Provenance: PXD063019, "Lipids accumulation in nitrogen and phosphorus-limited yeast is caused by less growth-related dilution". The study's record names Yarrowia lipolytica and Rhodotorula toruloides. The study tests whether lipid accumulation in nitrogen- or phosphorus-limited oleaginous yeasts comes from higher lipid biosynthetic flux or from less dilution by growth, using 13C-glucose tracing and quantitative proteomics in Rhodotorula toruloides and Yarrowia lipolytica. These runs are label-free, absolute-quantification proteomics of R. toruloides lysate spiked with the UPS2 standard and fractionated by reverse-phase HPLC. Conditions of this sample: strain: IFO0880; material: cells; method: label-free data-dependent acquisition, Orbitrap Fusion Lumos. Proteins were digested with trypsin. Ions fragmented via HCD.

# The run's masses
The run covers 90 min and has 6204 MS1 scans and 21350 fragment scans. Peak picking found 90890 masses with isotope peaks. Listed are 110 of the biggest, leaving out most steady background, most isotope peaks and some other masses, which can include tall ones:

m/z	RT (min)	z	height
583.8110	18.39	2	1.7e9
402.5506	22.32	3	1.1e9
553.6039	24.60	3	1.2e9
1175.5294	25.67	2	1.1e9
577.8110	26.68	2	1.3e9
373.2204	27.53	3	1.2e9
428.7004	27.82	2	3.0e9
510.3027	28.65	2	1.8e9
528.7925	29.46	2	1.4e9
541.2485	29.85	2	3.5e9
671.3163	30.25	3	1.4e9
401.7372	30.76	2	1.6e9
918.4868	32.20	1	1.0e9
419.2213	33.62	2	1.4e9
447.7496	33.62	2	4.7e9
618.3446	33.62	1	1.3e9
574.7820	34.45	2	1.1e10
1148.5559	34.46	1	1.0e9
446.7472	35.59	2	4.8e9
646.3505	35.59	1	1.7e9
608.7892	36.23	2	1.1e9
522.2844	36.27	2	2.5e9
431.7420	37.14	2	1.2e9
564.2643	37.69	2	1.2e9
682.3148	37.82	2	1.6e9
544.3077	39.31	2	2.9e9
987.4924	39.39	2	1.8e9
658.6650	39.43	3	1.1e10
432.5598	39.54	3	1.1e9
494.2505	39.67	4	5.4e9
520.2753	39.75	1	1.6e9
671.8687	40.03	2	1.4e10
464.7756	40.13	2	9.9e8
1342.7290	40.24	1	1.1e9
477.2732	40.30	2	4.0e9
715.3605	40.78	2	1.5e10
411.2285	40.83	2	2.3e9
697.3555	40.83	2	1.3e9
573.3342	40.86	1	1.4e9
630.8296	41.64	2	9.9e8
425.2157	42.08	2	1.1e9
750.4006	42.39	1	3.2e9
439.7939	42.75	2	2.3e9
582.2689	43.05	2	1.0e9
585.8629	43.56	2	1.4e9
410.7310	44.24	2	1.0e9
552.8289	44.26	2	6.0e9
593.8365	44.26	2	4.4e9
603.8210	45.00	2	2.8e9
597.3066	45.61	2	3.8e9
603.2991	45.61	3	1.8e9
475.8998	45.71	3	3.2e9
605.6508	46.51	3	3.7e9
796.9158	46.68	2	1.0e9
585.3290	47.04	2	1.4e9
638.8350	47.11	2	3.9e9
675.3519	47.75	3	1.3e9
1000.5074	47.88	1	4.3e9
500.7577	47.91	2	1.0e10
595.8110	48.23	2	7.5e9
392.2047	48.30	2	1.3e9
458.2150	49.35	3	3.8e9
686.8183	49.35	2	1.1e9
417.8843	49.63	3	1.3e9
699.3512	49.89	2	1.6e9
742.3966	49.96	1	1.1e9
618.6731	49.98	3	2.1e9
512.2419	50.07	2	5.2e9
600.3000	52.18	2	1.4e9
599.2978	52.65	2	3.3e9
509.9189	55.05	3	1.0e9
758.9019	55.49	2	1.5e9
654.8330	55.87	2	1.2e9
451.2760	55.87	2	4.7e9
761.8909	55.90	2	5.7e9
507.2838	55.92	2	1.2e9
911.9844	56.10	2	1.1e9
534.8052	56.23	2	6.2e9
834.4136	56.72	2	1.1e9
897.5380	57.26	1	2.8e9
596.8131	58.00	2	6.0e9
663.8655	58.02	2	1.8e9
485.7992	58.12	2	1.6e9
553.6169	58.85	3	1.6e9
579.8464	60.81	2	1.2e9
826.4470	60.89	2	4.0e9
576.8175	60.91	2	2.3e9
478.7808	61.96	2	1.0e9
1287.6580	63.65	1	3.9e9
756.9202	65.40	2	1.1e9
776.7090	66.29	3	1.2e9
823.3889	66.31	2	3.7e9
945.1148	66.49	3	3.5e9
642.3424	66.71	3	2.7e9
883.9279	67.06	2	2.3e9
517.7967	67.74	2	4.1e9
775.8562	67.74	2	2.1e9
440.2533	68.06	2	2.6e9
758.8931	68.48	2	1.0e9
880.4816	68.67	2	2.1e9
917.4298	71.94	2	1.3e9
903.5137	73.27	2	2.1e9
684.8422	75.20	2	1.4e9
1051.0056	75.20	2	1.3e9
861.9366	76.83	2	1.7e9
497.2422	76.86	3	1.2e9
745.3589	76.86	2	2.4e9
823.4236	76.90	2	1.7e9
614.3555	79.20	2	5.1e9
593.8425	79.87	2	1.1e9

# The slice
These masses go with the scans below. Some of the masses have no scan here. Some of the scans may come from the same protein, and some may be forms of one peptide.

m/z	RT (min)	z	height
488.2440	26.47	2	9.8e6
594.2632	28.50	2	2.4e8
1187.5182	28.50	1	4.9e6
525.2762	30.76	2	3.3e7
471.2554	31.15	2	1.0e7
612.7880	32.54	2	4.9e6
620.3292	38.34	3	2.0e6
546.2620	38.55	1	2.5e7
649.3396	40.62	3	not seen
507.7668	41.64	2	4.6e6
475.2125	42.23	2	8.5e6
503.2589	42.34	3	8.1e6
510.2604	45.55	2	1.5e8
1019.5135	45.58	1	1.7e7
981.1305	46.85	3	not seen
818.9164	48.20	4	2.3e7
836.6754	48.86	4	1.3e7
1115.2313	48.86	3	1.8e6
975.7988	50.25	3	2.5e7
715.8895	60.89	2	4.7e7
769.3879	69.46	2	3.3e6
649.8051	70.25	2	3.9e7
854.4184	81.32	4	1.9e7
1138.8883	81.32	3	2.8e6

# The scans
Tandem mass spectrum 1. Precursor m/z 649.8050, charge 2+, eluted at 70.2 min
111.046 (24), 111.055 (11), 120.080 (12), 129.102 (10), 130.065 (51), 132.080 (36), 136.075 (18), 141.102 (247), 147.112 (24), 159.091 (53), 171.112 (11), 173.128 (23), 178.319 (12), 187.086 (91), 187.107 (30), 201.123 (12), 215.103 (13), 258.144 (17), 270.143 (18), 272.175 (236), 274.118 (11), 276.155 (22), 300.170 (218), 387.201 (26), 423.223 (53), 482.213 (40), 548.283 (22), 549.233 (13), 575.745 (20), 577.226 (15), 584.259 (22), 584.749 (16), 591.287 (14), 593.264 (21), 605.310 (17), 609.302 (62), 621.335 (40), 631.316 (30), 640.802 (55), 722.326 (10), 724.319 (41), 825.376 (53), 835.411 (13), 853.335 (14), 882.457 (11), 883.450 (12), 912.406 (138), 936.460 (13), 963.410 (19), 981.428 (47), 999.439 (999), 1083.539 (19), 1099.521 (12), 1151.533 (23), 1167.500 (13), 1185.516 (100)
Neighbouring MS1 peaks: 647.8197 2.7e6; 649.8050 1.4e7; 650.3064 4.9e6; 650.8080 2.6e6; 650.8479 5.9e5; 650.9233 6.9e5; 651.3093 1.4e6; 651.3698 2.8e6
Peak labels: 120.08 -> immonium F; 129.10 -> y1-H2O; 147.11 -> y1; 159.09 -> immonium W; 258.14 -> y2-H2O; 272.18 -> a2; 274.12 -> internal-WS; 276.16 -> y2; 300.17 -> b2; 387.20 -> b3; 423.22 -> y3; 584.26 -> y9-H2O^2+; 584.75 -> y9-NH3^2+; 591.29 -> y4-H2O; 593.26 -> y9^2+; 609.30 -> y4; 640.80 -> parent-H2O^2+; 825.38 -> y6; 912.41 -> y7; 981.43 -> y8-H2O; 999.44 -> y8; 1167.50 -> y9-H2O; 1185.52 -> y9
Likeliest peptide: LWSSTDWFEK
Estimated confidence: 99%

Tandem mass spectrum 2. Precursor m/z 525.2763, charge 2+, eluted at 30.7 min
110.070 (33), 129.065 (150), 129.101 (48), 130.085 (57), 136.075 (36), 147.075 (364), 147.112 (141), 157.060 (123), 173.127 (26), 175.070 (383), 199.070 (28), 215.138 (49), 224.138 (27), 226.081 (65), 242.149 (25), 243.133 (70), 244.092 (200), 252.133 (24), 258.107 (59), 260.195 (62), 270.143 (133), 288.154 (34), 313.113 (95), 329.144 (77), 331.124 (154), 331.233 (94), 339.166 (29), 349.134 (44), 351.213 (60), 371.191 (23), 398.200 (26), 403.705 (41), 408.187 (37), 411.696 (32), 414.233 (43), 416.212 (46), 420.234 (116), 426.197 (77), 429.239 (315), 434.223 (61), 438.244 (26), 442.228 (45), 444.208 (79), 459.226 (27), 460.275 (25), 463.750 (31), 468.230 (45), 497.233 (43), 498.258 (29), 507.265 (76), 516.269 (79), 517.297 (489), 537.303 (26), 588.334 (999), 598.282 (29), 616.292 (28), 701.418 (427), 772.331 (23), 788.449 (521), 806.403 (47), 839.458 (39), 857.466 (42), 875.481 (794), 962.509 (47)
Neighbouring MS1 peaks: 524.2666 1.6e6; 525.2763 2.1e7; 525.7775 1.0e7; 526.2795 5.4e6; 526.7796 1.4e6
Peak labels: 129.07 -> internal-AG; 129.10 -> y1-H2O; 130.09 -> y1-NH3; 147.08 -> a2; 147.11 -> y1; 157.06 -> b2-H2O; 175.07 -> b2; 242.15 -> internal-LAG; 244.09 -> b3-H2O; 258.11 -> internal-AGE; 260.20 -> y2; 270.14 -> internal-SSL-H2O; 288.15 -> internal-SSL; 329.14 -> internal-AGEA; 331.12 -> b4-H2O; 331.23 -> y3; 349.13 -> b4; 351.21 -> y7^2+; 371.19 -> internal-LAGE; 429.24 -> y9-H2O^2+; 438.24 -> y9^2+; 444.21 -> b5-H2O; 460.28 -> y4; 516.27 -> parent-H2O^2+; 517.30 -> y5; 588.33 -> y6; 701.42 -> y7; 788.45 -> y8; 857.47 -> y9-H2O; 875.48 -> y9; 962.51 -> y10
Likeliest peptide: SSSSLAGEAIK
Estimated confidence: 99%

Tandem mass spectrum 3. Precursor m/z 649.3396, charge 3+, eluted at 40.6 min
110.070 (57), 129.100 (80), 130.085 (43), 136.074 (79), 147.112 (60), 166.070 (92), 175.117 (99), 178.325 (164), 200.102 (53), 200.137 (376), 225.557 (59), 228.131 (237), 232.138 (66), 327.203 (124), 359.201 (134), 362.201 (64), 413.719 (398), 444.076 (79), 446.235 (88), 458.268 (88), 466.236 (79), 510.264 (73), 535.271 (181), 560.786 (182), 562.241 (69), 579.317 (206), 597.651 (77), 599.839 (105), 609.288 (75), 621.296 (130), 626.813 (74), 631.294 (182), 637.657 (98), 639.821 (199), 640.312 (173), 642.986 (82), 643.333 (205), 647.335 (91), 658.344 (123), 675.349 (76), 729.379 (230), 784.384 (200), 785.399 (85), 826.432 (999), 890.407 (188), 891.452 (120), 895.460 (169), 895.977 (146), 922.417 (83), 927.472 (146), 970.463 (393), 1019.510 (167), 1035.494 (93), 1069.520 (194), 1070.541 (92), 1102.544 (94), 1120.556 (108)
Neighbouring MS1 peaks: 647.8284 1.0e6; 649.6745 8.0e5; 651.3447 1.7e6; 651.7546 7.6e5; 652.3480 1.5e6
Peak labels: 110.07 -> immonium H; 175.12 -> y1; 200.10 -> internal-AQ; 359.20 -> y3; 413.72 -> y8^2+; 446.24 -> b9^2+; 458.27 -> y4; 466.24 -> b4; 510.26 -> b10^2+; 560.79 -> b11^2+; 579.32 -> b5; 626.81 -> y13-H2O^2+; 643.33 -> parent-H2O^3+; 658.34 -> y6; 675.35 -> y14-H2O^2+; 729.38 -> y7; 785.40 -> b16-H2O^2+; 826.43 -> y8; 891.45 -> b9; 927.47 -> y9; 1019.51 -> b10; 1102.54 -> b11-H2O; 1120.56 -> b11
Likeliest peptide: SLHQLPSGAQTPAAEVPSR
Estimated confidence: 99%

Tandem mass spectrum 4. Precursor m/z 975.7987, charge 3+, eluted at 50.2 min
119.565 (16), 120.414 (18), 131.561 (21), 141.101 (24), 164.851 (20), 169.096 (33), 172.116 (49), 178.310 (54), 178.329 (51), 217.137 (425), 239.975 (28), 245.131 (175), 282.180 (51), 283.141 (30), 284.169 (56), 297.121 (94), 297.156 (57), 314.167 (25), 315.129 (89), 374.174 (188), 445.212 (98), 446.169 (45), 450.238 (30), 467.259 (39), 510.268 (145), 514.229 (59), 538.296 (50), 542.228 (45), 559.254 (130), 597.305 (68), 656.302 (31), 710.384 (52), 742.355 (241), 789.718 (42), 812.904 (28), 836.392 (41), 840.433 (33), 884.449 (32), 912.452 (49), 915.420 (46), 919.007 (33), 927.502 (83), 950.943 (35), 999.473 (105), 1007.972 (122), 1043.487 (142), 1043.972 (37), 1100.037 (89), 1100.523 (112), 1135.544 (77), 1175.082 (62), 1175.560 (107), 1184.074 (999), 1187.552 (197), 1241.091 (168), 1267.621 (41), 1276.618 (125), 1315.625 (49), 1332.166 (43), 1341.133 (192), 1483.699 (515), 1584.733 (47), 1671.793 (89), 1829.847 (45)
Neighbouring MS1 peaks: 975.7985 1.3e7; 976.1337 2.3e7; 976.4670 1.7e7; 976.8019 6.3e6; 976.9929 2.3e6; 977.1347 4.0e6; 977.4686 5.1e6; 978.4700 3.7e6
Peak labels: 141.10 -> internal-PA-CO; 169.10 -> internal-PA; 217.14 -> a2; 245.13 -> b2; 282.18 -> internal-PAL; 283.14 -> internal-ANP; 284.17 -> y2; 297.12 -> internal-EAN-H2O; 297.16 -> internal-PAQ; 315.13 -> internal-EAN; 374.17 -> b3; 445.21 -> b4; 467.26 -> internal-PALAN; 510.27 -> y4; 538.30 -> internal-PALANA; 542.23 -> b5-NH3; 559.25 -> b5; 597.31 -> y5; 656.30 -> b6; 710.38 -> y6; 742.36 -> y14^2+; 836.39 -> y16^2+; 840.43 -> b8; 912.45 -> y8; 915.42 -> y18^2+; 950.94 -> y19^2+; 999.47 -> y9; 1007.97 -> y20^2+; 1043.49 -> y21^2+; 1100.04 -> y22^2+; 1100.52 -> y10; 1135.54 -> y23^2+; 1175.08 -> y24-H2O^2+; 1175.56 -> y24-NH3^2+; 1184.07 -> y24^2+; 1187.55 -> y11; 1241.09 -> y25^2+; 1267.62 -> y26-H2O^2+; 1276.62 -> y26^2+; 1315.63 -> y12; 1341.13 -> y27^2+; 1483.70 -> y14; 1584.73 -> y15; 1671.79 -> y16; 1829.85 -> y18
Likeliest peptide: MIEANPALANASASTPAQSTSSDLSPEHK
Estimated confidence: 99%

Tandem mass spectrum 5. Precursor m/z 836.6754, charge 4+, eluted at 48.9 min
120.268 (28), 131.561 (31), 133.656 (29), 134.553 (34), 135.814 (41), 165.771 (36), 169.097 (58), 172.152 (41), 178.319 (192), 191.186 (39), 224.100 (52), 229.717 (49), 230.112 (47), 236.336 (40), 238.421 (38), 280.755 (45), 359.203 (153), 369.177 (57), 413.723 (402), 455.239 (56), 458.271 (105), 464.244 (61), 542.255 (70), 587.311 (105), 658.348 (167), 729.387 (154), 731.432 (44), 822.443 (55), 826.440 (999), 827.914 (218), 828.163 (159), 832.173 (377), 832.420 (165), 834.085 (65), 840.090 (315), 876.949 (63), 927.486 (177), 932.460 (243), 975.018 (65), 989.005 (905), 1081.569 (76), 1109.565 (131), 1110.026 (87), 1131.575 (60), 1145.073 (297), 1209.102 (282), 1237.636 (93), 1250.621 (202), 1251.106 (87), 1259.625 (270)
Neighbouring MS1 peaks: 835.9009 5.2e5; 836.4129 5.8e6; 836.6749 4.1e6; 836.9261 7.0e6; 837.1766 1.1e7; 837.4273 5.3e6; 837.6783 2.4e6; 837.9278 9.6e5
Compared with scan 3, this peptide measures about 1397.68 Da heavier. The peaks in common include that scan's y3, y4, y6, y7, y8, y8^2+ and y9. Moved by the same mass, divided by the ion's charge: that scan's b9^2+ to 1145.07 (b23^2+ here), b10^2+ to 1209.10 (b24^2+ here), b11^2+ to 1259.63 (b25^2+ here).
Peak labels: 169.10 -> b2; 230.11 -> internal-QT; 359.20 -> y3; 369.18 -> internal-PAAE; 413.72 -> y8^2+; 455.24 -> b9^2+; 458.27 -> y4; 464.24 -> y9^2+; 542.26 -> internal-PSGAQT; 587.31 -> y5; 658.35 -> y6; 729.39 -> y7; 822.44 -> b8; 826.44 -> y8; 832.17 -> parent-H2O^4+; 832.42 -> parent-NH3^4+; 840.09 -> b25^3+; 927.49 -> y9; 932.46 -> b18^2+; 989.01 -> b19^2+; 1081.57 -> b11; 1109.57 -> b22^2+; 1145.07 -> b23^2+; 1209.10 -> b24^2+; 1250.62 -> b25-H2O^2+; 1251.11 -> b25-NH3^2+; 1259.63 -> b25^2+
Likeliest peptide: APTRPEAVSTASTESLHQLPSGAQTPAAEVPSR
Estimated confidence: 90%

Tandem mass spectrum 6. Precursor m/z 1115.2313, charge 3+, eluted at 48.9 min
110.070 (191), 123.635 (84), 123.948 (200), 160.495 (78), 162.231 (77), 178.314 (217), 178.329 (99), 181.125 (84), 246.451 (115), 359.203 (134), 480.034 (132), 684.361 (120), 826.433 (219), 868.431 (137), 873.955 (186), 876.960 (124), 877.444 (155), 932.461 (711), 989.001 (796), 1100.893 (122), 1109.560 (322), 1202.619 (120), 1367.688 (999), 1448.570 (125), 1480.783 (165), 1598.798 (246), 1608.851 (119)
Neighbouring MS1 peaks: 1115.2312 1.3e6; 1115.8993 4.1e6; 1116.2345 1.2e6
Same neutral mass as scan 5, in a different charge state and at about the same time. Recurring here: that scan's b18^2+, b19^2+, b22^2+, y3 and y8.
Peak labels: 110.07 -> immonium H; 359.20 -> y3; 826.43 -> y8; 868.43 -> b17^2+; 932.46 -> b18^2+; 989.00 -> b19^2+; 1109.56 -> b22^2+; 1367.69 -> y14; 1480.78 -> y15; 1598.80 -> b16; 1608.85 -> y16
Likeliest peptide: APTRPEAVSTASTESLHQLPSGAQTPAAEVPSR
Estimated confidence: 60%

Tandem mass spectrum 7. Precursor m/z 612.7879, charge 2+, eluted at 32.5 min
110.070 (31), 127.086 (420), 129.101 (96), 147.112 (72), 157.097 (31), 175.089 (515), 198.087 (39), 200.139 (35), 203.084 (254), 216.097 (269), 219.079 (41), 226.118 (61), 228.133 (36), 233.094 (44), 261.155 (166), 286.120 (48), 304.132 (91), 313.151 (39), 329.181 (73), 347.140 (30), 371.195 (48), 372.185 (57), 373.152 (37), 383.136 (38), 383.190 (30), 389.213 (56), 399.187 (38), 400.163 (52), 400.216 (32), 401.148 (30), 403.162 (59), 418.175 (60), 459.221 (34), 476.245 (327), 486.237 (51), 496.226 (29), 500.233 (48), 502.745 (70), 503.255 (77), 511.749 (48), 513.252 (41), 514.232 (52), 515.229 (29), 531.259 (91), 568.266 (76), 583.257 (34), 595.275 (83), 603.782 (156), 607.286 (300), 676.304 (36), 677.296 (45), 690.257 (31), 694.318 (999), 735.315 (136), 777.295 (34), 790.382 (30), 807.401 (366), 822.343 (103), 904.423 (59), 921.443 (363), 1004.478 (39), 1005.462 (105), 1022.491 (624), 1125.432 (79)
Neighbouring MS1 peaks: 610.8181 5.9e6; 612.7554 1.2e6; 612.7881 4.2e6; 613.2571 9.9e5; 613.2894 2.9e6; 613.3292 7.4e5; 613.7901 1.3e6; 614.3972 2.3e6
Peak labels: 129.10 -> y1-H2O; 147.11 -> y1; 175.09 -> a2; 198.09 -> internal-TN-H2O; 200.14 -> internal-NL-CO; 203.08 -> b2; 216.10 -> internal-TN; 219.08 -> internal-SM; 228.13 -> internal-NL; 233.09 -> internal-MT; 261.16 -> y2; 286.12 -> b3-H2O; 304.13 -> b3; 329.18 -> internal-TNL; 347.14 -> internal-MTN; 372.19 -> y3-NH3; 389.21 -> y3; 400.16 -> b4-H2O; 401.15 -> b4-NH3; 418.18 -> b4; 459.22 -> y4-NH3; 476.25 -> y4; 502.75 -> y9-H2O^2+; 511.75 -> y9^2+; 513.25 -> b5-H2O; 514.23 -> b5-NH3; 531.26 -> b5; 568.27 -> y10-H2O^2+; 603.78 -> parent-H2O^2+; 607.29 -> y5; 676.30 -> y6-H2O; 677.30 -> y6-NH3; 694.32 -> y6; 790.38 -> y7-NH3; 807.40 -> y7; 904.42 -> y8-NH3; 921.44 -> y8; 1004.48 -> y9-H2O; 1005.46 -> y9-NH3; 1022.49 -> y9
Likeliest peptide: AMTNLSMSQNK
Estimated confidence: 99%

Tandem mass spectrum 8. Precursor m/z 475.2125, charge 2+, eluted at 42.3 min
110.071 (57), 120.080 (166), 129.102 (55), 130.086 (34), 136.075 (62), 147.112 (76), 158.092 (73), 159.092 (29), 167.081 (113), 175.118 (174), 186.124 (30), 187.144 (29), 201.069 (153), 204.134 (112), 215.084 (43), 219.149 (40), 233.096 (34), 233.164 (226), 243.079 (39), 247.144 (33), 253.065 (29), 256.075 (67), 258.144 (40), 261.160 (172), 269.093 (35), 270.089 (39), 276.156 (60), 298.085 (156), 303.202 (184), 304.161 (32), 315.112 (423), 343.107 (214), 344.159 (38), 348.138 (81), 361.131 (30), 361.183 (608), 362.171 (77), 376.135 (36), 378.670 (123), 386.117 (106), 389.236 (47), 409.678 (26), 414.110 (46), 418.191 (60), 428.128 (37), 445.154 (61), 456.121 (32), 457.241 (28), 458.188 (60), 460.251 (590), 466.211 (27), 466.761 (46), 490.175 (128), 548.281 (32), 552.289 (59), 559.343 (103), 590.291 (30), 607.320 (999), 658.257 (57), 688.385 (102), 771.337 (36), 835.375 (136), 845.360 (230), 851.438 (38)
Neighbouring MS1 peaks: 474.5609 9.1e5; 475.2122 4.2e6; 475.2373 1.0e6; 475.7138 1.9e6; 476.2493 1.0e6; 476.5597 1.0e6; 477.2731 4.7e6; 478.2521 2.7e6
Peak labels: 120.08 -> immonium F; 158.09 -> y1-NH3; 175.12 -> y1; 219.15 -> internal-FV-CO; 247.14 -> internal-FV; 304.16 -> y2; 315.11 -> a2; 343.11 -> b2; 344.16 -> y3-NH3; 348.14 -> internal-C[+125.0477]F-CO; 361.18 -> y3; 376.14 -> internal-C[+125.0477]F; 409.68 -> y6-NH3^2+; 418.19 -> y6^2+; 460.25 -> y4; 466.21 -> parent-H2O^2+; 490.18 -> b3; 590.29 -> y5-NH3; 607.32 -> y5; 835.38 -> y6
Likeliest peptide: NC[+125.0477]FVGER
Estimated confidence: 99%

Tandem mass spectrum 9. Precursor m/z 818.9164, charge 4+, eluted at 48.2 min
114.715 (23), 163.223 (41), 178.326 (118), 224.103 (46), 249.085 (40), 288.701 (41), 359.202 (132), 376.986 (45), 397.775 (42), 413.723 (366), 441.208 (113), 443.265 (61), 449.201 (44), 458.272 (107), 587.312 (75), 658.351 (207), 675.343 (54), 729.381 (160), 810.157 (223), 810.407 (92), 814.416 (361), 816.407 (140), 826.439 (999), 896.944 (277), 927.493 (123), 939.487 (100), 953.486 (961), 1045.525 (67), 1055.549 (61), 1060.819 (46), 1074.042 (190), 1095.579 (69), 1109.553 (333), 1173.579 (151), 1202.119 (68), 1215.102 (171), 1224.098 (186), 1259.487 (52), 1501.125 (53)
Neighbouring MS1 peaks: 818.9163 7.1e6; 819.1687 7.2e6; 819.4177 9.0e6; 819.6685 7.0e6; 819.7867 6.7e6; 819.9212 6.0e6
Against scan 5, the neutral mass is about 71.04 Da lighter. Recurring here: scan 5's y3, y4, y5, y6, y7, y8, y8^2+ and y9. Moved by the same mass, divided by the ion's charge: that scan's b18^2+ to 896.94 (b17^2+ here), b19^2+ to 953.49 (b18^2+ here), b22^2+ to 1074.04 (b21^2+ here), b23^2+ to 1109.55 (b22^2+ here), b24^2+ to 1173.58 (b23^2+ here).
Peak labels: 359.20 -> y3; 413.72 -> y8^2+; 441.21 -> internal-PSGAQ; 458.27 -> y4; 587.31 -> y5; 658.35 -> y6; 675.34 -> y14-H2O^2+; 729.38 -> y7; 814.42 -> parent-H2O^4+; 816.41 -> b24^3+; 826.44 -> y8; 896.94 -> b17^2+; 927.49 -> y9; 939.49 -> b9; 953.49 -> b18^2+; 1045.53 -> b20^2+; 1055.55 -> y10; 1074.04 -> b21^2+; 1109.55 -> b22^2+; 1173.58 -> b23^2+; 1215.10 -> b24-H2O^2+; 1224.10 -> b24^2+
Likeliest peptide: PTRPEAVSTASTESLHQLPSGAQTPAAEVPSR
Estimated confidence: 90%

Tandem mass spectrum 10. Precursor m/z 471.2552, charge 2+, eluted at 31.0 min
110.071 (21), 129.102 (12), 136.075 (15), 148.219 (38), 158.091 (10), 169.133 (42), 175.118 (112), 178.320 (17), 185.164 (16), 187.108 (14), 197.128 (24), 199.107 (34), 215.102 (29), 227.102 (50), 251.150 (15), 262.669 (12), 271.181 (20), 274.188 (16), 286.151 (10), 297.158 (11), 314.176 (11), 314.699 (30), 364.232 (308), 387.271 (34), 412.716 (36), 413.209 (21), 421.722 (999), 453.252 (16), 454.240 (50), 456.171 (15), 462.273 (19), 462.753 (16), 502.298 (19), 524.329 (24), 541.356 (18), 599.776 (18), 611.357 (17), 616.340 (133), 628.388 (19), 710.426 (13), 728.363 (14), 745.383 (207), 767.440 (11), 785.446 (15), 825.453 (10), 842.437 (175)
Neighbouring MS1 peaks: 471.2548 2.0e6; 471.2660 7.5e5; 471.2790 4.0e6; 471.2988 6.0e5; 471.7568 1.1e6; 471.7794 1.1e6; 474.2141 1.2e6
Peak labels: 158.09 -> y1-NH3; 169.13 -> a2; 175.12 -> y1; 197.13 -> b2; 199.11 -> internal-PE-CO; 227.10 -> internal-PE; 274.19 -> y2; 387.27 -> y3; 412.72 -> y7-H2O^2+; 413.21 -> y7-NH3^2+; 421.72 -> y7^2+; 456.17 -> internal-PEND; 502.30 -> y4; 616.34 -> y5; 728.36 -> y6-NH3; 745.38 -> y6; 842.44 -> y7
Likeliest peptide: VPENDLVR
Estimated confidence: 99%

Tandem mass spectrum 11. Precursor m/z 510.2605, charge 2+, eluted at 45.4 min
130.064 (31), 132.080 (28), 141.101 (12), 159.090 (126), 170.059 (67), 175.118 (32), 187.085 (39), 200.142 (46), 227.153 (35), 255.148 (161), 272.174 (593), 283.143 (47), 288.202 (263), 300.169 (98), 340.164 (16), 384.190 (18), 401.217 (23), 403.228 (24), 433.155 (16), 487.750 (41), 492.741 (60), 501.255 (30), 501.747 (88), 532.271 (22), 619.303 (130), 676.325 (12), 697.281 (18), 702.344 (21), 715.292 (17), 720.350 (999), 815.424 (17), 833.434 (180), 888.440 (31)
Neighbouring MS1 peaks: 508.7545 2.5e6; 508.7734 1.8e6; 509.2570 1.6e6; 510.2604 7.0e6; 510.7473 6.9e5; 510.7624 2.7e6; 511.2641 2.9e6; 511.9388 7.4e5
Peak labels: 159.09 -> immonium W; 175.12 -> y1; 272.17 -> a2; 288.20 -> y2; 300.17 -> b2; 401.22 -> b3; 403.23 -> y3; 433.16 -> internal-TSED; 501.26 -> parent-H2O^2+; 501.75 -> parent-NH3^2+; 532.27 -> y4; 619.30 -> y5; 702.34 -> y6-H2O; 720.35 -> y6; 815.42 -> y7-H2O; 833.43 -> y7
Likeliest peptide: WITSEDIR
Estimated confidence: 99%

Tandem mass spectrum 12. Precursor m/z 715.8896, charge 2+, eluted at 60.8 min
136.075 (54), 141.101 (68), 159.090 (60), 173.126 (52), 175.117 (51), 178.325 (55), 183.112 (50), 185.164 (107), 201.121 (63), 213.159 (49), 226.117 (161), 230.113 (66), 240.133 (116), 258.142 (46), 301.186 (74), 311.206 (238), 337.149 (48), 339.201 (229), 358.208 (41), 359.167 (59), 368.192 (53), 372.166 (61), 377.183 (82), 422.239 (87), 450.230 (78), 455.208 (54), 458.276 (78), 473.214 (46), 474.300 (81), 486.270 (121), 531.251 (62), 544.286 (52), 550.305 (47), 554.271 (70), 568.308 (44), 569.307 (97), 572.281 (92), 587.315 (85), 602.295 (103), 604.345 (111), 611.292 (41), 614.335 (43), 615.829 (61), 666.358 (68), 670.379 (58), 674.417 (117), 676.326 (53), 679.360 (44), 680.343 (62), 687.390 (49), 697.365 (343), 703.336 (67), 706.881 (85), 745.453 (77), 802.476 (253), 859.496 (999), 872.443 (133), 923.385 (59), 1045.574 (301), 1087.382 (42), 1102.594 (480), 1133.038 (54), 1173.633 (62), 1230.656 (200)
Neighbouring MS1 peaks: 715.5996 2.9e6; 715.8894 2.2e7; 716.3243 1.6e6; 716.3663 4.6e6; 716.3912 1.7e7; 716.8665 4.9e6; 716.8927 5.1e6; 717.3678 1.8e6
Peak labels: 159.09 -> immonium W; 173.13 -> a2; 175.12 -> y1; 183.11 -> b2-H2O; 185.16 -> internal-LV-CO; 201.12 -> b2; 213.16 -> internal-LV; 230.11 -> internal-TGA; 240.13 -> b3-H2O; 258.14 -> b3; 368.19 -> b5-H2O; 372.17 -> internal-GAGW; 474.30 -> y4; 544.29 -> a6; 554.27 -> b6-H2O; 572.28 -> b6; 587.32 -> y12^2+; 611.29 -> b7-H2O; 615.83 -> y13^2+; 666.36 -> y14^2+; 674.42 -> y6; 706.88 -> parent-H2O^2+; 745.45 -> y7; 802.48 -> y8; 859.50 -> y9; 1045.57 -> y10; 1102.59 -> y11; 1173.63 -> y12; 1230.66 -> y13
Likeliest peptide: VTGAGWGGATVSLVR
Estimated confidence: 99%

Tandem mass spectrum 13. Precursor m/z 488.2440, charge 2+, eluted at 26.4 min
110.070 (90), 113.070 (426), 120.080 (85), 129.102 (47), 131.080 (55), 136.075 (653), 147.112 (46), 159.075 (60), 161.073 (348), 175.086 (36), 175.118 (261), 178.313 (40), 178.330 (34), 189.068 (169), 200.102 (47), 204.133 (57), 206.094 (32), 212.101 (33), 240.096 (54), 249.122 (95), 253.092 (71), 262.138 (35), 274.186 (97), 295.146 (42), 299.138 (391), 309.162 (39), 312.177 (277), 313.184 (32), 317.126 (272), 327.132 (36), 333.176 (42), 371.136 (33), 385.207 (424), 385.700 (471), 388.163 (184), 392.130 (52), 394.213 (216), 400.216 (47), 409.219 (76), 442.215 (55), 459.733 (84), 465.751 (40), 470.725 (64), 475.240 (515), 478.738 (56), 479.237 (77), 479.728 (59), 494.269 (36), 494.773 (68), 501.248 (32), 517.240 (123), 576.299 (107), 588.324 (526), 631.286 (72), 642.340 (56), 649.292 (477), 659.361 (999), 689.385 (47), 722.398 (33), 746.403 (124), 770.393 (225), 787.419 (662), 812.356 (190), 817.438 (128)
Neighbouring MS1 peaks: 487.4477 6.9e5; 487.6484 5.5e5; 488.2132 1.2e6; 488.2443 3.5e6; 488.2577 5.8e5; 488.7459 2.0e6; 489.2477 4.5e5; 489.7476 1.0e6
Peak labels: 110.07 -> immonium H; 136.08 -> immonium Y; 161.07 -> a2; 175.12 -> y1; 189.07 -> b2; 200.10 -> internal-QA; 312.18 -> y2; 313.18 -> internal-QAL; 317.13 -> b3; 371.14 -> b4-NH3; 385.70 -> y6-NH3^2+; 388.16 -> b4; 394.21 -> y6^2+; 459.73 -> y7^2+; 475.24 -> y3; 479.24 -> parent-H2O^2+; 479.73 -> parent-NH3^2+; 501.25 -> b5; 588.32 -> y4; 642.34 -> y5-NH3; 659.36 -> y5; 770.39 -> y6-NH3; 787.42 -> y6
Likeliest peptide: GMQALYHR
Estimated confidence: 99%

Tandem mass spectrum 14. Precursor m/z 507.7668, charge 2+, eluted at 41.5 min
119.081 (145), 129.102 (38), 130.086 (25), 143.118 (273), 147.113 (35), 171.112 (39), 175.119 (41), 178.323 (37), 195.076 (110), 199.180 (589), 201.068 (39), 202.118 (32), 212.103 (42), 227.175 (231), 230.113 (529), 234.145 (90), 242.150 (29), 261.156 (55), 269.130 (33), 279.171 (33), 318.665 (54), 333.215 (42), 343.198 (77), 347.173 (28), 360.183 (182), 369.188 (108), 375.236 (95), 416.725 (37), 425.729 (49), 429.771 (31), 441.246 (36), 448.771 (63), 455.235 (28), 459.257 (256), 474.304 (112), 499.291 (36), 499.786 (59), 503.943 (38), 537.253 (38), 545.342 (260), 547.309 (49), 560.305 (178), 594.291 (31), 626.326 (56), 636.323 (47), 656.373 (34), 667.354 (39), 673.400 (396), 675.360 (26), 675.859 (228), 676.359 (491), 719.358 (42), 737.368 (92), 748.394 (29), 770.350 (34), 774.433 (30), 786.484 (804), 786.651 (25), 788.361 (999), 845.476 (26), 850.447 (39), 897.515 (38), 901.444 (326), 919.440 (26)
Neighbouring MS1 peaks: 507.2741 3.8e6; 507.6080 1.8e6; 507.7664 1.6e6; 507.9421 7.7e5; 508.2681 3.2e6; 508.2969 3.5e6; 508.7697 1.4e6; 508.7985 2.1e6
Peak labels: no assignments
Likeliest peptide: none found

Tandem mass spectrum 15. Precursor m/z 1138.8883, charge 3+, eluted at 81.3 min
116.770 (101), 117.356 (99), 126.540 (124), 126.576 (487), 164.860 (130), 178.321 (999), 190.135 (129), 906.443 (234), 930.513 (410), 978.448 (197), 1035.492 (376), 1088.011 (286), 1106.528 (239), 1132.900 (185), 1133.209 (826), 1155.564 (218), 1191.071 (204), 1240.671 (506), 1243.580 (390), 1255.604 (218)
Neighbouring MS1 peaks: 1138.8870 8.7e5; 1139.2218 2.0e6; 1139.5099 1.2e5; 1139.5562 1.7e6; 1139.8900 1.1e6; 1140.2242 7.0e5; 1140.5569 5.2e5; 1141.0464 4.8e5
Peak labels: 906.44 -> y9; 930.51 -> b8; 1035.49 -> y10; 1088.01 -> y21^2+; 1106.53 -> y11; 1132.90 -> parent-H2O^3+; 1133.21 -> parent-NH3^3+; 1240.67 -> b11; 1243.58 -> y12
Likeliest peptide: RNVQALFTPVNPLSSAEDMTHAEASTVMGNAR
Estimated confidence: 60%

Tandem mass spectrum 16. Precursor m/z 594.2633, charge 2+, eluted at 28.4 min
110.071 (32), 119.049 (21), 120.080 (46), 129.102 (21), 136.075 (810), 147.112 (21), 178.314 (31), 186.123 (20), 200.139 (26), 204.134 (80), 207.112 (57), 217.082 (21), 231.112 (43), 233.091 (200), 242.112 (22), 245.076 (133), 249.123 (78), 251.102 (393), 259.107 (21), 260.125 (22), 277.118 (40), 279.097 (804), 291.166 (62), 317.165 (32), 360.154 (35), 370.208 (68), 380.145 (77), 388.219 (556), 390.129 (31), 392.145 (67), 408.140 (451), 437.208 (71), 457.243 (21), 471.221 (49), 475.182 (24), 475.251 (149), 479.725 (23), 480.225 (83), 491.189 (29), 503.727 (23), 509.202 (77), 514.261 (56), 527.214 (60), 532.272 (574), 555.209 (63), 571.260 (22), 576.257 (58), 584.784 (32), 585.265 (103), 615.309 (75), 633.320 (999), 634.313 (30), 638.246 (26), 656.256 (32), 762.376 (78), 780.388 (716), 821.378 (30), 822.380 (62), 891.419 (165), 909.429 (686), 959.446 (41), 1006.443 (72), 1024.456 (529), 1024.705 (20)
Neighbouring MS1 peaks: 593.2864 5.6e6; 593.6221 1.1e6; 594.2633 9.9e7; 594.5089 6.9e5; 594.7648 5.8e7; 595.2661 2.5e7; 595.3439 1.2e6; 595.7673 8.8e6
Peak labels: 120.08 -> immonium F; 129.10 -> y1-H2O; 136.08 -> immonium Y; 147.11 -> y1; 186.12 -> y2-H2O; 204.13 -> y2; 217.08 -> internal-DE-CO; 231.11 -> internal-FT-H2O; 242.11 -> internal-GSP; 245.08 -> internal-DE; 249.12 -> internal-FT; 251.10 -> a2; 259.11 -> internal-EF-H2O; 277.12 -> internal-EF; 279.10 -> b2; 291.17 -> y3; 317.17 -> y7^2+; 370.21 -> y4-H2O; 380.15 -> a3; 388.22 -> y4; 390.13 -> b3-H2O; 392.15 -> internal-DEF; 408.14 -> b3; 457.24 -> y5-H2O; 475.25 -> y5; 503.73 -> y10-H2O^2+; 514.26 -> y6-H2O; 527.21 -> a4; 532.27 -> y6; 555.21 -> b4; 585.27 -> parent-H2O^2+; 615.31 -> y7-H2O; 633.32 -> y7; 638.25 -> b5-H2O; 656.26 -> b5; 762.38 -> y8-H2O; 780.39 -> y8; 891.42 -> y9-H2O; 909.43 -> y9; 1006.44 -> y10-H2O; 1024.46 -> y10
Likeliest peptide: YDEFTGSPSGK
Estimated confidence: 99%

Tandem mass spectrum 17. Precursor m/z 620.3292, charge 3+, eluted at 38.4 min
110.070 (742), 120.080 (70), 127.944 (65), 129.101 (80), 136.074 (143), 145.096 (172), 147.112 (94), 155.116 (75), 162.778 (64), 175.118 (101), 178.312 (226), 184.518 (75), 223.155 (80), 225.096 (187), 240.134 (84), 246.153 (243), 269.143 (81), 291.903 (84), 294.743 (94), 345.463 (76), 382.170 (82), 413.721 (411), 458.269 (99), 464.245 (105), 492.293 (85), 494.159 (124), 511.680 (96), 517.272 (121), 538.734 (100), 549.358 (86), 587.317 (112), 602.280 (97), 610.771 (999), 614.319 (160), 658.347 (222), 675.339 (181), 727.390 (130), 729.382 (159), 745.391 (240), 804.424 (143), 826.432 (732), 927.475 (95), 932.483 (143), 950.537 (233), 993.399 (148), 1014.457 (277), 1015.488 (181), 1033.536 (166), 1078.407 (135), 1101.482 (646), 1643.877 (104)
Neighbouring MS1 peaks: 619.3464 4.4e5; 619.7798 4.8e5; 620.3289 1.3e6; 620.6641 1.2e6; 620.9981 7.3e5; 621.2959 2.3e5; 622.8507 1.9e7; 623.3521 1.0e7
Compared with scan 3, this peptide measures about 87.03 Da lighter. The peaks in common include scan 3's y1, y4, y6, y7, y8, y8^2+ and y9. Shifted by that mass, divided by the ion's charge: that scan's b5 to 492.29 (b4 here), b9 to 804.42 (b8 here), b10 to 932.48 (b9 here), b11 to 1033.54 (b10 here), b11^2+ to 517.27 (b10^2+ here).
Peak labels: 110.07 -> immonium H; 175.12 -> y1; 223.16 -> a2; 240.13 -> internal-PAA; 413.72 -> y8^2+; 458.27 -> y4; 464.25 -> y9^2+; 492.29 -> b4; 517.27 -> b10^2+; 587.32 -> y5; 614.32 -> parent-H2O^3+; 658.35 -> y6; 675.34 -> y14-H2O^2+; 729.38 -> y7; 804.42 -> b8; 826.43 -> y8; 927.48 -> y9; 932.48 -> b9; 1033.54 -> b10
Likeliest peptide: LHQLPSGAQTPAAEVPSR
Estimated confidence: 99%

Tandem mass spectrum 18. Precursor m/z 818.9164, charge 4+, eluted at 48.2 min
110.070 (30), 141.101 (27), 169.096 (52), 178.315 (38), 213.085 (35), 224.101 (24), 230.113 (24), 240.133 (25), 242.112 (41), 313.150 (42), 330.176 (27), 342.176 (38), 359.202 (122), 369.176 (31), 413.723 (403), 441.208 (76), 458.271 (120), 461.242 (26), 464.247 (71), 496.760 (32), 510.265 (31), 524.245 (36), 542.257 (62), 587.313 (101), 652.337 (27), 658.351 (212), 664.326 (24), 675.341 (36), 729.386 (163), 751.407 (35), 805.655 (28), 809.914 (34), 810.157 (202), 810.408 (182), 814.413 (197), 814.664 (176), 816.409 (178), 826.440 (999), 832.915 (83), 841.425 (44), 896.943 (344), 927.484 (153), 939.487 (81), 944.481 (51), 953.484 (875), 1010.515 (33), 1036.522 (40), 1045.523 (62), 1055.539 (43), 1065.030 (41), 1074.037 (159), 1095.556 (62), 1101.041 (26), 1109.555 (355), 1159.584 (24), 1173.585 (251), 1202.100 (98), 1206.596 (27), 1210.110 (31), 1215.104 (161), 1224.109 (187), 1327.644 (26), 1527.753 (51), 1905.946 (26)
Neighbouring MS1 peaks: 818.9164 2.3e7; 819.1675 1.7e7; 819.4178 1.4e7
The same precursor as scan 9 and at about the same time. Recurring here: that scan's y4, y5, y6, y7, y8, y8^2+, y9 and y10.
Peak labels: 110.07 -> immonium H; 141.10 -> internal-PA-CO; 169.10 -> internal-PA; 224.10 -> internal-PSG-H2O; 230.11 -> internal-QT; 240.13 -> internal-PAA; 242.11 -> internal-PSG; 313.15 -> internal-PSGA; 342.18 -> y3-NH3; 359.20 -> y3; 369.18 -> internal-PAAE; 413.72 -> y8^2+; 441.21 -> internal-PSGAQ; 458.27 -> y4; 461.24 -> b9-H2O^2+; 464.25 -> y9^2+; 496.76 -> b10-H2O^2+; 542.26 -> internal-PSGAQT; 587.31 -> y5; 652.34 -> b6; 658.35 -> y6; 664.33 -> b13^2+; 675.34 -> y14-H2O^2+; 729.39 -> y7; 751.41 -> b7; 814.41 -> parent-H2O^4+; 814.66 -> parent-NH3^4+; 816.41 -> b24^3+; 826.44 -> y8; 832.92 -> b16^2+; 841.43 -> y25^3+; 896.94 -> b17^2+; 927.48 -> y9; 939.49 -> b9; 944.48 -> b18-H2O^2+; 953.48 -> b18^2+; 1010.52 -> b10; 1036.52 -> b20-H2O^2+; 1045.52 -> b20^2+; 1055.54 -> y10; 1065.03 -> b21-H2O^2+; 1074.04 -> b21^2+; 1101.04 -> b22-NH3^2+; 1109.56 -> b22^2+; 1173.59 -> b23^2+; 1215.10 -> b24-H2O^2+; 1224.11 -> b24^2+; 1327.64 -> b13; 1527.75 -> b15; 1905.95 -> b18
Likeliest peptide: PTRPEAVSTASTESLHQLPSGAQTPAAEVPSR
Estimated confidence: 99%

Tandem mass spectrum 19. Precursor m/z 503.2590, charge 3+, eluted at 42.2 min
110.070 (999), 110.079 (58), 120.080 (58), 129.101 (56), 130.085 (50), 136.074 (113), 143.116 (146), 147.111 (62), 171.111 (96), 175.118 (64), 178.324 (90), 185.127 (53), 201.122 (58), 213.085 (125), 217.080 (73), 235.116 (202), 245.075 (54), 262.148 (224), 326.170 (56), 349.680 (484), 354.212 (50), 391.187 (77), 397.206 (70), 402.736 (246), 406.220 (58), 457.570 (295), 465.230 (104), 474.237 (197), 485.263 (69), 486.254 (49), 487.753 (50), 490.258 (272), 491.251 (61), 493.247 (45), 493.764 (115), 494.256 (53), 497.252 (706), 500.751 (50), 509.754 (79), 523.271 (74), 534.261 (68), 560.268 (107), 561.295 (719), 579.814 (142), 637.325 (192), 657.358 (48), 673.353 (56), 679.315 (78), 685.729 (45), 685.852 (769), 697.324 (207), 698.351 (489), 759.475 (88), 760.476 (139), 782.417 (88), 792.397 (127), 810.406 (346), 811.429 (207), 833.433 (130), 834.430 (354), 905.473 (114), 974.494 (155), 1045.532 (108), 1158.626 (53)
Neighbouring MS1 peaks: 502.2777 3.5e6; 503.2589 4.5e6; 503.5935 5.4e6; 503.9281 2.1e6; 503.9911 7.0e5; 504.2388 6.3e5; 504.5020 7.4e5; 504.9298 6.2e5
Peak labels: 110.07 -> immonium H; 136.07 -> immonium Y; 143.12 -> internal-AV-CO; 171.11 -> internal-AV; 175.12 -> y1; 185.13 -> internal-LA; 213.09 -> internal-PD; 217.08 -> internal-ES; 235.12 -> b2; 262.15 -> y2; 326.17 -> internal-PDL; 349.68 -> y6^2+; 391.19 -> y3; 397.21 -> internal-PDLA; 406.22 -> y7^2+; 457.57 -> y12^3+; 465.23 -> b8-H2O^2+; 474.24 -> b8^2+; 487.75 -> y8^2+; 490.26 -> y4; 497.25 -> parent-H2O^3+; 500.75 -> b9-H2O^2+; 509.75 -> b9^2+; 523.27 -> y9^2+; 534.26 -> b5; 560.27 -> internal-PDLAY; 561.30 -> y5; 579.81 -> y10^2+; 637.33 -> y11^2+; 673.35 -> internal-PDLAYI; 679.32 -> b6-H2O; 685.85 -> y12^2+; 697.32 -> b6; 698.35 -> y6; 782.42 -> a7; 792.40 -> b7-H2O; 810.41 -> b7; 811.43 -> y7; 974.49 -> y8; 1045.53 -> y9; 1158.63 -> y10
Likeliest peptide: HPDLAYIHAVESR
Estimated confidence: 99%

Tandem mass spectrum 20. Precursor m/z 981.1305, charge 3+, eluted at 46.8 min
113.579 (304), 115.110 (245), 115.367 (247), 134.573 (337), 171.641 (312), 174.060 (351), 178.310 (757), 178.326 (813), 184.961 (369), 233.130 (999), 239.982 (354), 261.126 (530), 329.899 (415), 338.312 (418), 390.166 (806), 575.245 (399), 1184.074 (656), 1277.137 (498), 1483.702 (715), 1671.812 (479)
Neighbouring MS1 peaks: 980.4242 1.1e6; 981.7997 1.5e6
Compared with scan 4, the neutral mass is about 16.00 Da heavier. Shared peaks include that scan's y14, y16 and y24^2+. Moved by the same mass: scan 4's b2 to 261.13, b3 to 390.17, b5 to 575.25.
Peak labels: 233.13 -> a2; 261.13 -> b2; 390.17 -> b3; 575.25 -> b5; 1184.07 -> y24^2+; 1483.70 -> y14; 1671.81 -> y16
Likeliest peptide: M[+15.9949]IEANPALANASASTPAQSTSSDLSPEHK
Estimated confidence: 60%

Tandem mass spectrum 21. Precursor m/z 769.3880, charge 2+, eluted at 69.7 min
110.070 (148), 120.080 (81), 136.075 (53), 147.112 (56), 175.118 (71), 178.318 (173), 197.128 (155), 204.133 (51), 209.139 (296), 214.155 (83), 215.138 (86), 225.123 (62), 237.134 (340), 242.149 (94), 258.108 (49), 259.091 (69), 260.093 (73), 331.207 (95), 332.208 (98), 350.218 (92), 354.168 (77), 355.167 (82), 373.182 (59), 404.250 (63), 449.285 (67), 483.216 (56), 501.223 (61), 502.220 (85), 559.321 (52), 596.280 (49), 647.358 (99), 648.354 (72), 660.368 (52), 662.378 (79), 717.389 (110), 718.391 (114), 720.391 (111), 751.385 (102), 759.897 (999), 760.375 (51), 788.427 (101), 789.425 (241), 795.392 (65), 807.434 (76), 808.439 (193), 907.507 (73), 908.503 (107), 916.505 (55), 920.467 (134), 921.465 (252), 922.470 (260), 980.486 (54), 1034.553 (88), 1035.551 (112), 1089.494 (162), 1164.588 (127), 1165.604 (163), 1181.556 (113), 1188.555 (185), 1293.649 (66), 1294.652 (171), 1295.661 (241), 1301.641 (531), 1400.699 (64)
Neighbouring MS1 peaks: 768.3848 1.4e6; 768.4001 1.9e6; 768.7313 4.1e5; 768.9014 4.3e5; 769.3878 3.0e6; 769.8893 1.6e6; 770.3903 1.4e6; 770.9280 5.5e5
Peak labels: 110.07 -> immonium H; 120.08 -> immonium F; 136.08 -> immonium Y; 147.11 -> y1; 204.13 -> y2; 209.14 -> a2; 237.13 -> b2; 332.21 -> b3-H2O; 350.22 -> b3; 404.25 -> y4; 449.29 -> b4; 760.38 -> parent-H2O^2+; 795.39 -> y7; 1089.49 -> y9; 1188.56 -> y10; 1301.64 -> y11; 1400.70 -> y12
Likeliest peptide: HVIVYMDFESLGK
Estimated confidence: 99%

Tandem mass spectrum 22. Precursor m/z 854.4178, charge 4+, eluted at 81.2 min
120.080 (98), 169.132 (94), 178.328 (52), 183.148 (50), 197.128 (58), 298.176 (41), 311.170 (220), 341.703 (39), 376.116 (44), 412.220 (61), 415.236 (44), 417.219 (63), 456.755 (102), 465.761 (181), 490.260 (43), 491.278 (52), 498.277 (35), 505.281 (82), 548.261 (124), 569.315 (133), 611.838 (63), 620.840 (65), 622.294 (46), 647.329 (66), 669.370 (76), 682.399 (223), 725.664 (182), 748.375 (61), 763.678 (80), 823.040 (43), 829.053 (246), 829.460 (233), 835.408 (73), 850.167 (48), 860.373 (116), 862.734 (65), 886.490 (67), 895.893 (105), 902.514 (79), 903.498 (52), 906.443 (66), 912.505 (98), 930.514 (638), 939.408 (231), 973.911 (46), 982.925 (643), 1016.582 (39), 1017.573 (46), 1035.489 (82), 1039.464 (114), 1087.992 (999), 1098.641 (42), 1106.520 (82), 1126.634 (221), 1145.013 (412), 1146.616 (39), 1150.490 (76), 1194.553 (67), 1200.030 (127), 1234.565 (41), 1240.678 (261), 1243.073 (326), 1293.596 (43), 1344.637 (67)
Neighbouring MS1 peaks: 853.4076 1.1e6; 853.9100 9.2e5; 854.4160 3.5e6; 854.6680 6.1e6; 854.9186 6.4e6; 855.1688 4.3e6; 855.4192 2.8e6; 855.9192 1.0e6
Peak labels: 120.08 -> immonium F; 169.13 -> internal-PV-CO; 197.13 -> internal-PV; 298.18 -> internal-TPV; 311.17 -> internal-PVN; 341.70 -> b6^2+; 376.12 -> internal-EDM; 412.22 -> internal-TPVN; 415.24 -> b7^2+; 417.22 -> y4; 456.76 -> b8-H2O^2+; 465.76 -> b8^2+; 498.28 -> b4; 505.28 -> b9-H2O^2+; 548.26 -> y5; 569.32 -> b5; 611.84 -> b11-H2O^2+; 620.84 -> b11^2+; 622.29 -> y12^2+; 647.33 -> y6; 669.37 -> b12^2+; 682.40 -> b6; 725.66 -> y21^3+; 748.38 -> y7; 763.68 -> y22^3+; 829.05 -> y24^3+; 829.46 -> b7; 835.41 -> y8; 850.17 -> parent-NH3^4+; 860.37 -> y16^2+; 862.73 -> y25^3+; 895.89 -> y17^2+; 902.51 -> a8; 906.44 -> y9; 912.51 -> b8-H2O; 930.51 -> b8; 939.41 -> y18^2+; 973.91 -> y19-H2O^2+; 982.93 -> y19^2+; 1035.49 -> y10; 1039.46 -> y20^2+; 1087.99 -> y21^2+; 1098.64 -> a10; 1106.52 -> y11; 1126.63 -> b10; 1145.01 -> y22^2+; 1194.55 -> y23^2+; 1234.57 -> y24-NH3^2+; 1240.68 -> b11; 1243.07 -> y24^2+; 1293.60 -> y25^2+; 1344.64 -> y13
Likeliest peptide: RNVQALFTPVNPLSSAEDMTHAEASTVMGNAR
Estimated confidence: 99%

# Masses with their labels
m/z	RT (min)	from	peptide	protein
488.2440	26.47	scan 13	GMQALYHR	Putative signal sequence binding protein (A0A0K3CK94)
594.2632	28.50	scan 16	YDEFTGSPSGK	Glycerol-3-phosphate dehydrogenase [NAD(+)] (A0A0K3CC60)
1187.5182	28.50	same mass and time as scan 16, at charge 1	YDEFTGSPSGK	Glycerol-3-phosphate dehydrogenase [NAD(+)] (A0A0K3CC60)
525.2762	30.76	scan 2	SSSSLAGEAIK	BY PROTMAP: gi|342318945|gb|EGU10900.1| Proteophosphoglycan ppg4 [Rhodotorula glutinis ATCC 204091] (A0A0K3CVX5)
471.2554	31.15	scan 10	VPENDLVR	BY PROTMAP: gi|342319741|gb|EGU11688.1| Proteophosphoglycan ppg4 [Rhodotorula glutinis ATCC 204091] (A0A0K3CGH8)
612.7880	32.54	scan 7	AMTNLSMSQNK	Glycerol-3-phosphate dehydrogenase [NAD(+)] (A0A0K3CC60)
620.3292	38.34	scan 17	LHQLPSGAQTPAAEVPSR	Glycerol-3-phosphate dehydrogenase [NAD(+)] (A0A0K3CC60)
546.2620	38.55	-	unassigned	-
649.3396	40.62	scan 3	SLHQLPSGAQTPAAEVPSR	Glycerol-3-phosphate dehydrogenase [NAD(+)] (A0A0K3CC60)
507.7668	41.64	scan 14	unassigned	-
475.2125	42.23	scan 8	NC[+125.0477]FVGER	Putative signal sequence binding protein (A0A0K3CK94)
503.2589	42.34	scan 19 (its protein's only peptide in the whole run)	HPDLAYIHAVESR	NADH:flavin oxidoreductase/NADH oxidase N-terminal domain-containing protein (A0A0K3CCE2) (rests on one peptide)
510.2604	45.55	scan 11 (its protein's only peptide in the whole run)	WITSEDIR	Hsp90 chaperone protein kinase-targeting subunit (A0A0K3CMR0) (rests on one peptide)
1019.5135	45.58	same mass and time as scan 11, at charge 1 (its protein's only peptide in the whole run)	WITSEDIR	Hsp90 chaperone protein kinase-targeting subunit (A0A0K3CMR0) (rests on one peptide)
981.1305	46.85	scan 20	M[+15.9949]IEANPALANASASTPAQSTSSDLSPEHK (uncertain)	BY PROTMAP: gi|342318945|gb|EGU10900.1| Proteophosphoglycan ppg4 [Rhodotorula glutinis ATCC 204091] (A0A0K3CVX5), if the peptide is right
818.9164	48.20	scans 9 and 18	PTRPEAVSTASTESLHQLPSGAQTPAAEVPSR	Glycerol-3-phosphate dehydrogenase [NAD(+)] (A0A0K3CC60)
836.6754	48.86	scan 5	APTRPEAVSTASTESLHQLPSGAQTPAAEVPSR	Glycerol-3-phosphate dehydrogenase [NAD(+)] (A0A0K3CC60)
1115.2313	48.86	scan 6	APTRPEAVSTASTESLHQLPSGAQTPAAEVPSR (uncertain)	Glycerol-3-phosphate dehydrogenase [NAD(+)] (A0A0K3CC60), if the peptide is right
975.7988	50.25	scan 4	MIEANPALANASASTPAQSTSSDLSPEHK	BY PROTMAP: gi|342318945|gb|EGU10900.1| Proteophosphoglycan ppg4 [Rhodotorula glutinis ATCC 204091] (A0A0K3CVX5)
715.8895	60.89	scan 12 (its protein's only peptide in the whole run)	VTGAGWGGATVSLVR	Galactokinase (A0A2T0AAD8) (rests on one peptide)
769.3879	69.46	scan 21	HVIVYMDFESLGK	Putative signal sequence binding protein (A0A0K3CK94)
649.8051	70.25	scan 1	LWSSTDWFEK	Putative signal sequence binding protein (A0A0K3CK94)
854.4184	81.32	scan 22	RNVQALFTPVNPLSSAEDMTHAEASTVMGNAR	BY PROTMAP: gi|342319741|gb|EGU11688.1| Proteophosphoglycan ppg4 [Rhodotorula glutinis ATCC 204091] (A0A0K3CGH8)
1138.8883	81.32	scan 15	RNVQALFTPVNPLSSAEDMTHAEASTVMGNAR (uncertain)	BY PROTMAP: gi|342319741|gb|EGU11688.1| Proteophosphoglycan ppg4 [Rhodotorula glutinis ATCC 204091] (A0A0K3CGH8), if the peptide is right

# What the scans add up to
- Scans 1, 8, 13 and 21: 4 peptides of Putative signal sequence binding protein (FGENESH: predicted gene_9.52, A0A0K3CK94). These scans cover residues 253-262, 597-609, 1293-1300 and 1306-1312 of its 1506 residues.
- Scans 2 and 4: 2 peptides of BY PROTMAP: gi|342318945|gb|EGU10900.1| Proteophosphoglycan ppg4 [Rhodotorula glutinis ATCC 204091] (FGENESH: predicted gene_17.200, A0A0K3CVX5). These scans cover residues 780-790 and 1458-1486 of its 1578 residues. Scan 20 may belong here too.
- Scans 3, 5, 7, 9, 16, 17 and 18: 6 peptides of Glycerol-3-phosphate dehydrogenase [NAD(+)] (FGENESH: predicted gene_6.87, A0A0K3CC60). These scans cover residues 2-34, 70-80 and 139-149 of its 494 residues. Scan 6 may belong here too.
- Scans 10 and 22: 2 peptides of BY PROTMAP: gi|342319741|gb|EGU11688.1| Proteophosphoglycan ppg4 [Rhodotorula glutinis ATCC 204091] (FGENESH: predicted gene_6.438, A0A0K3CGH8). These scans cover residues 251-282 and 421-428 of its 548 residues. Scan 15 may belong here too.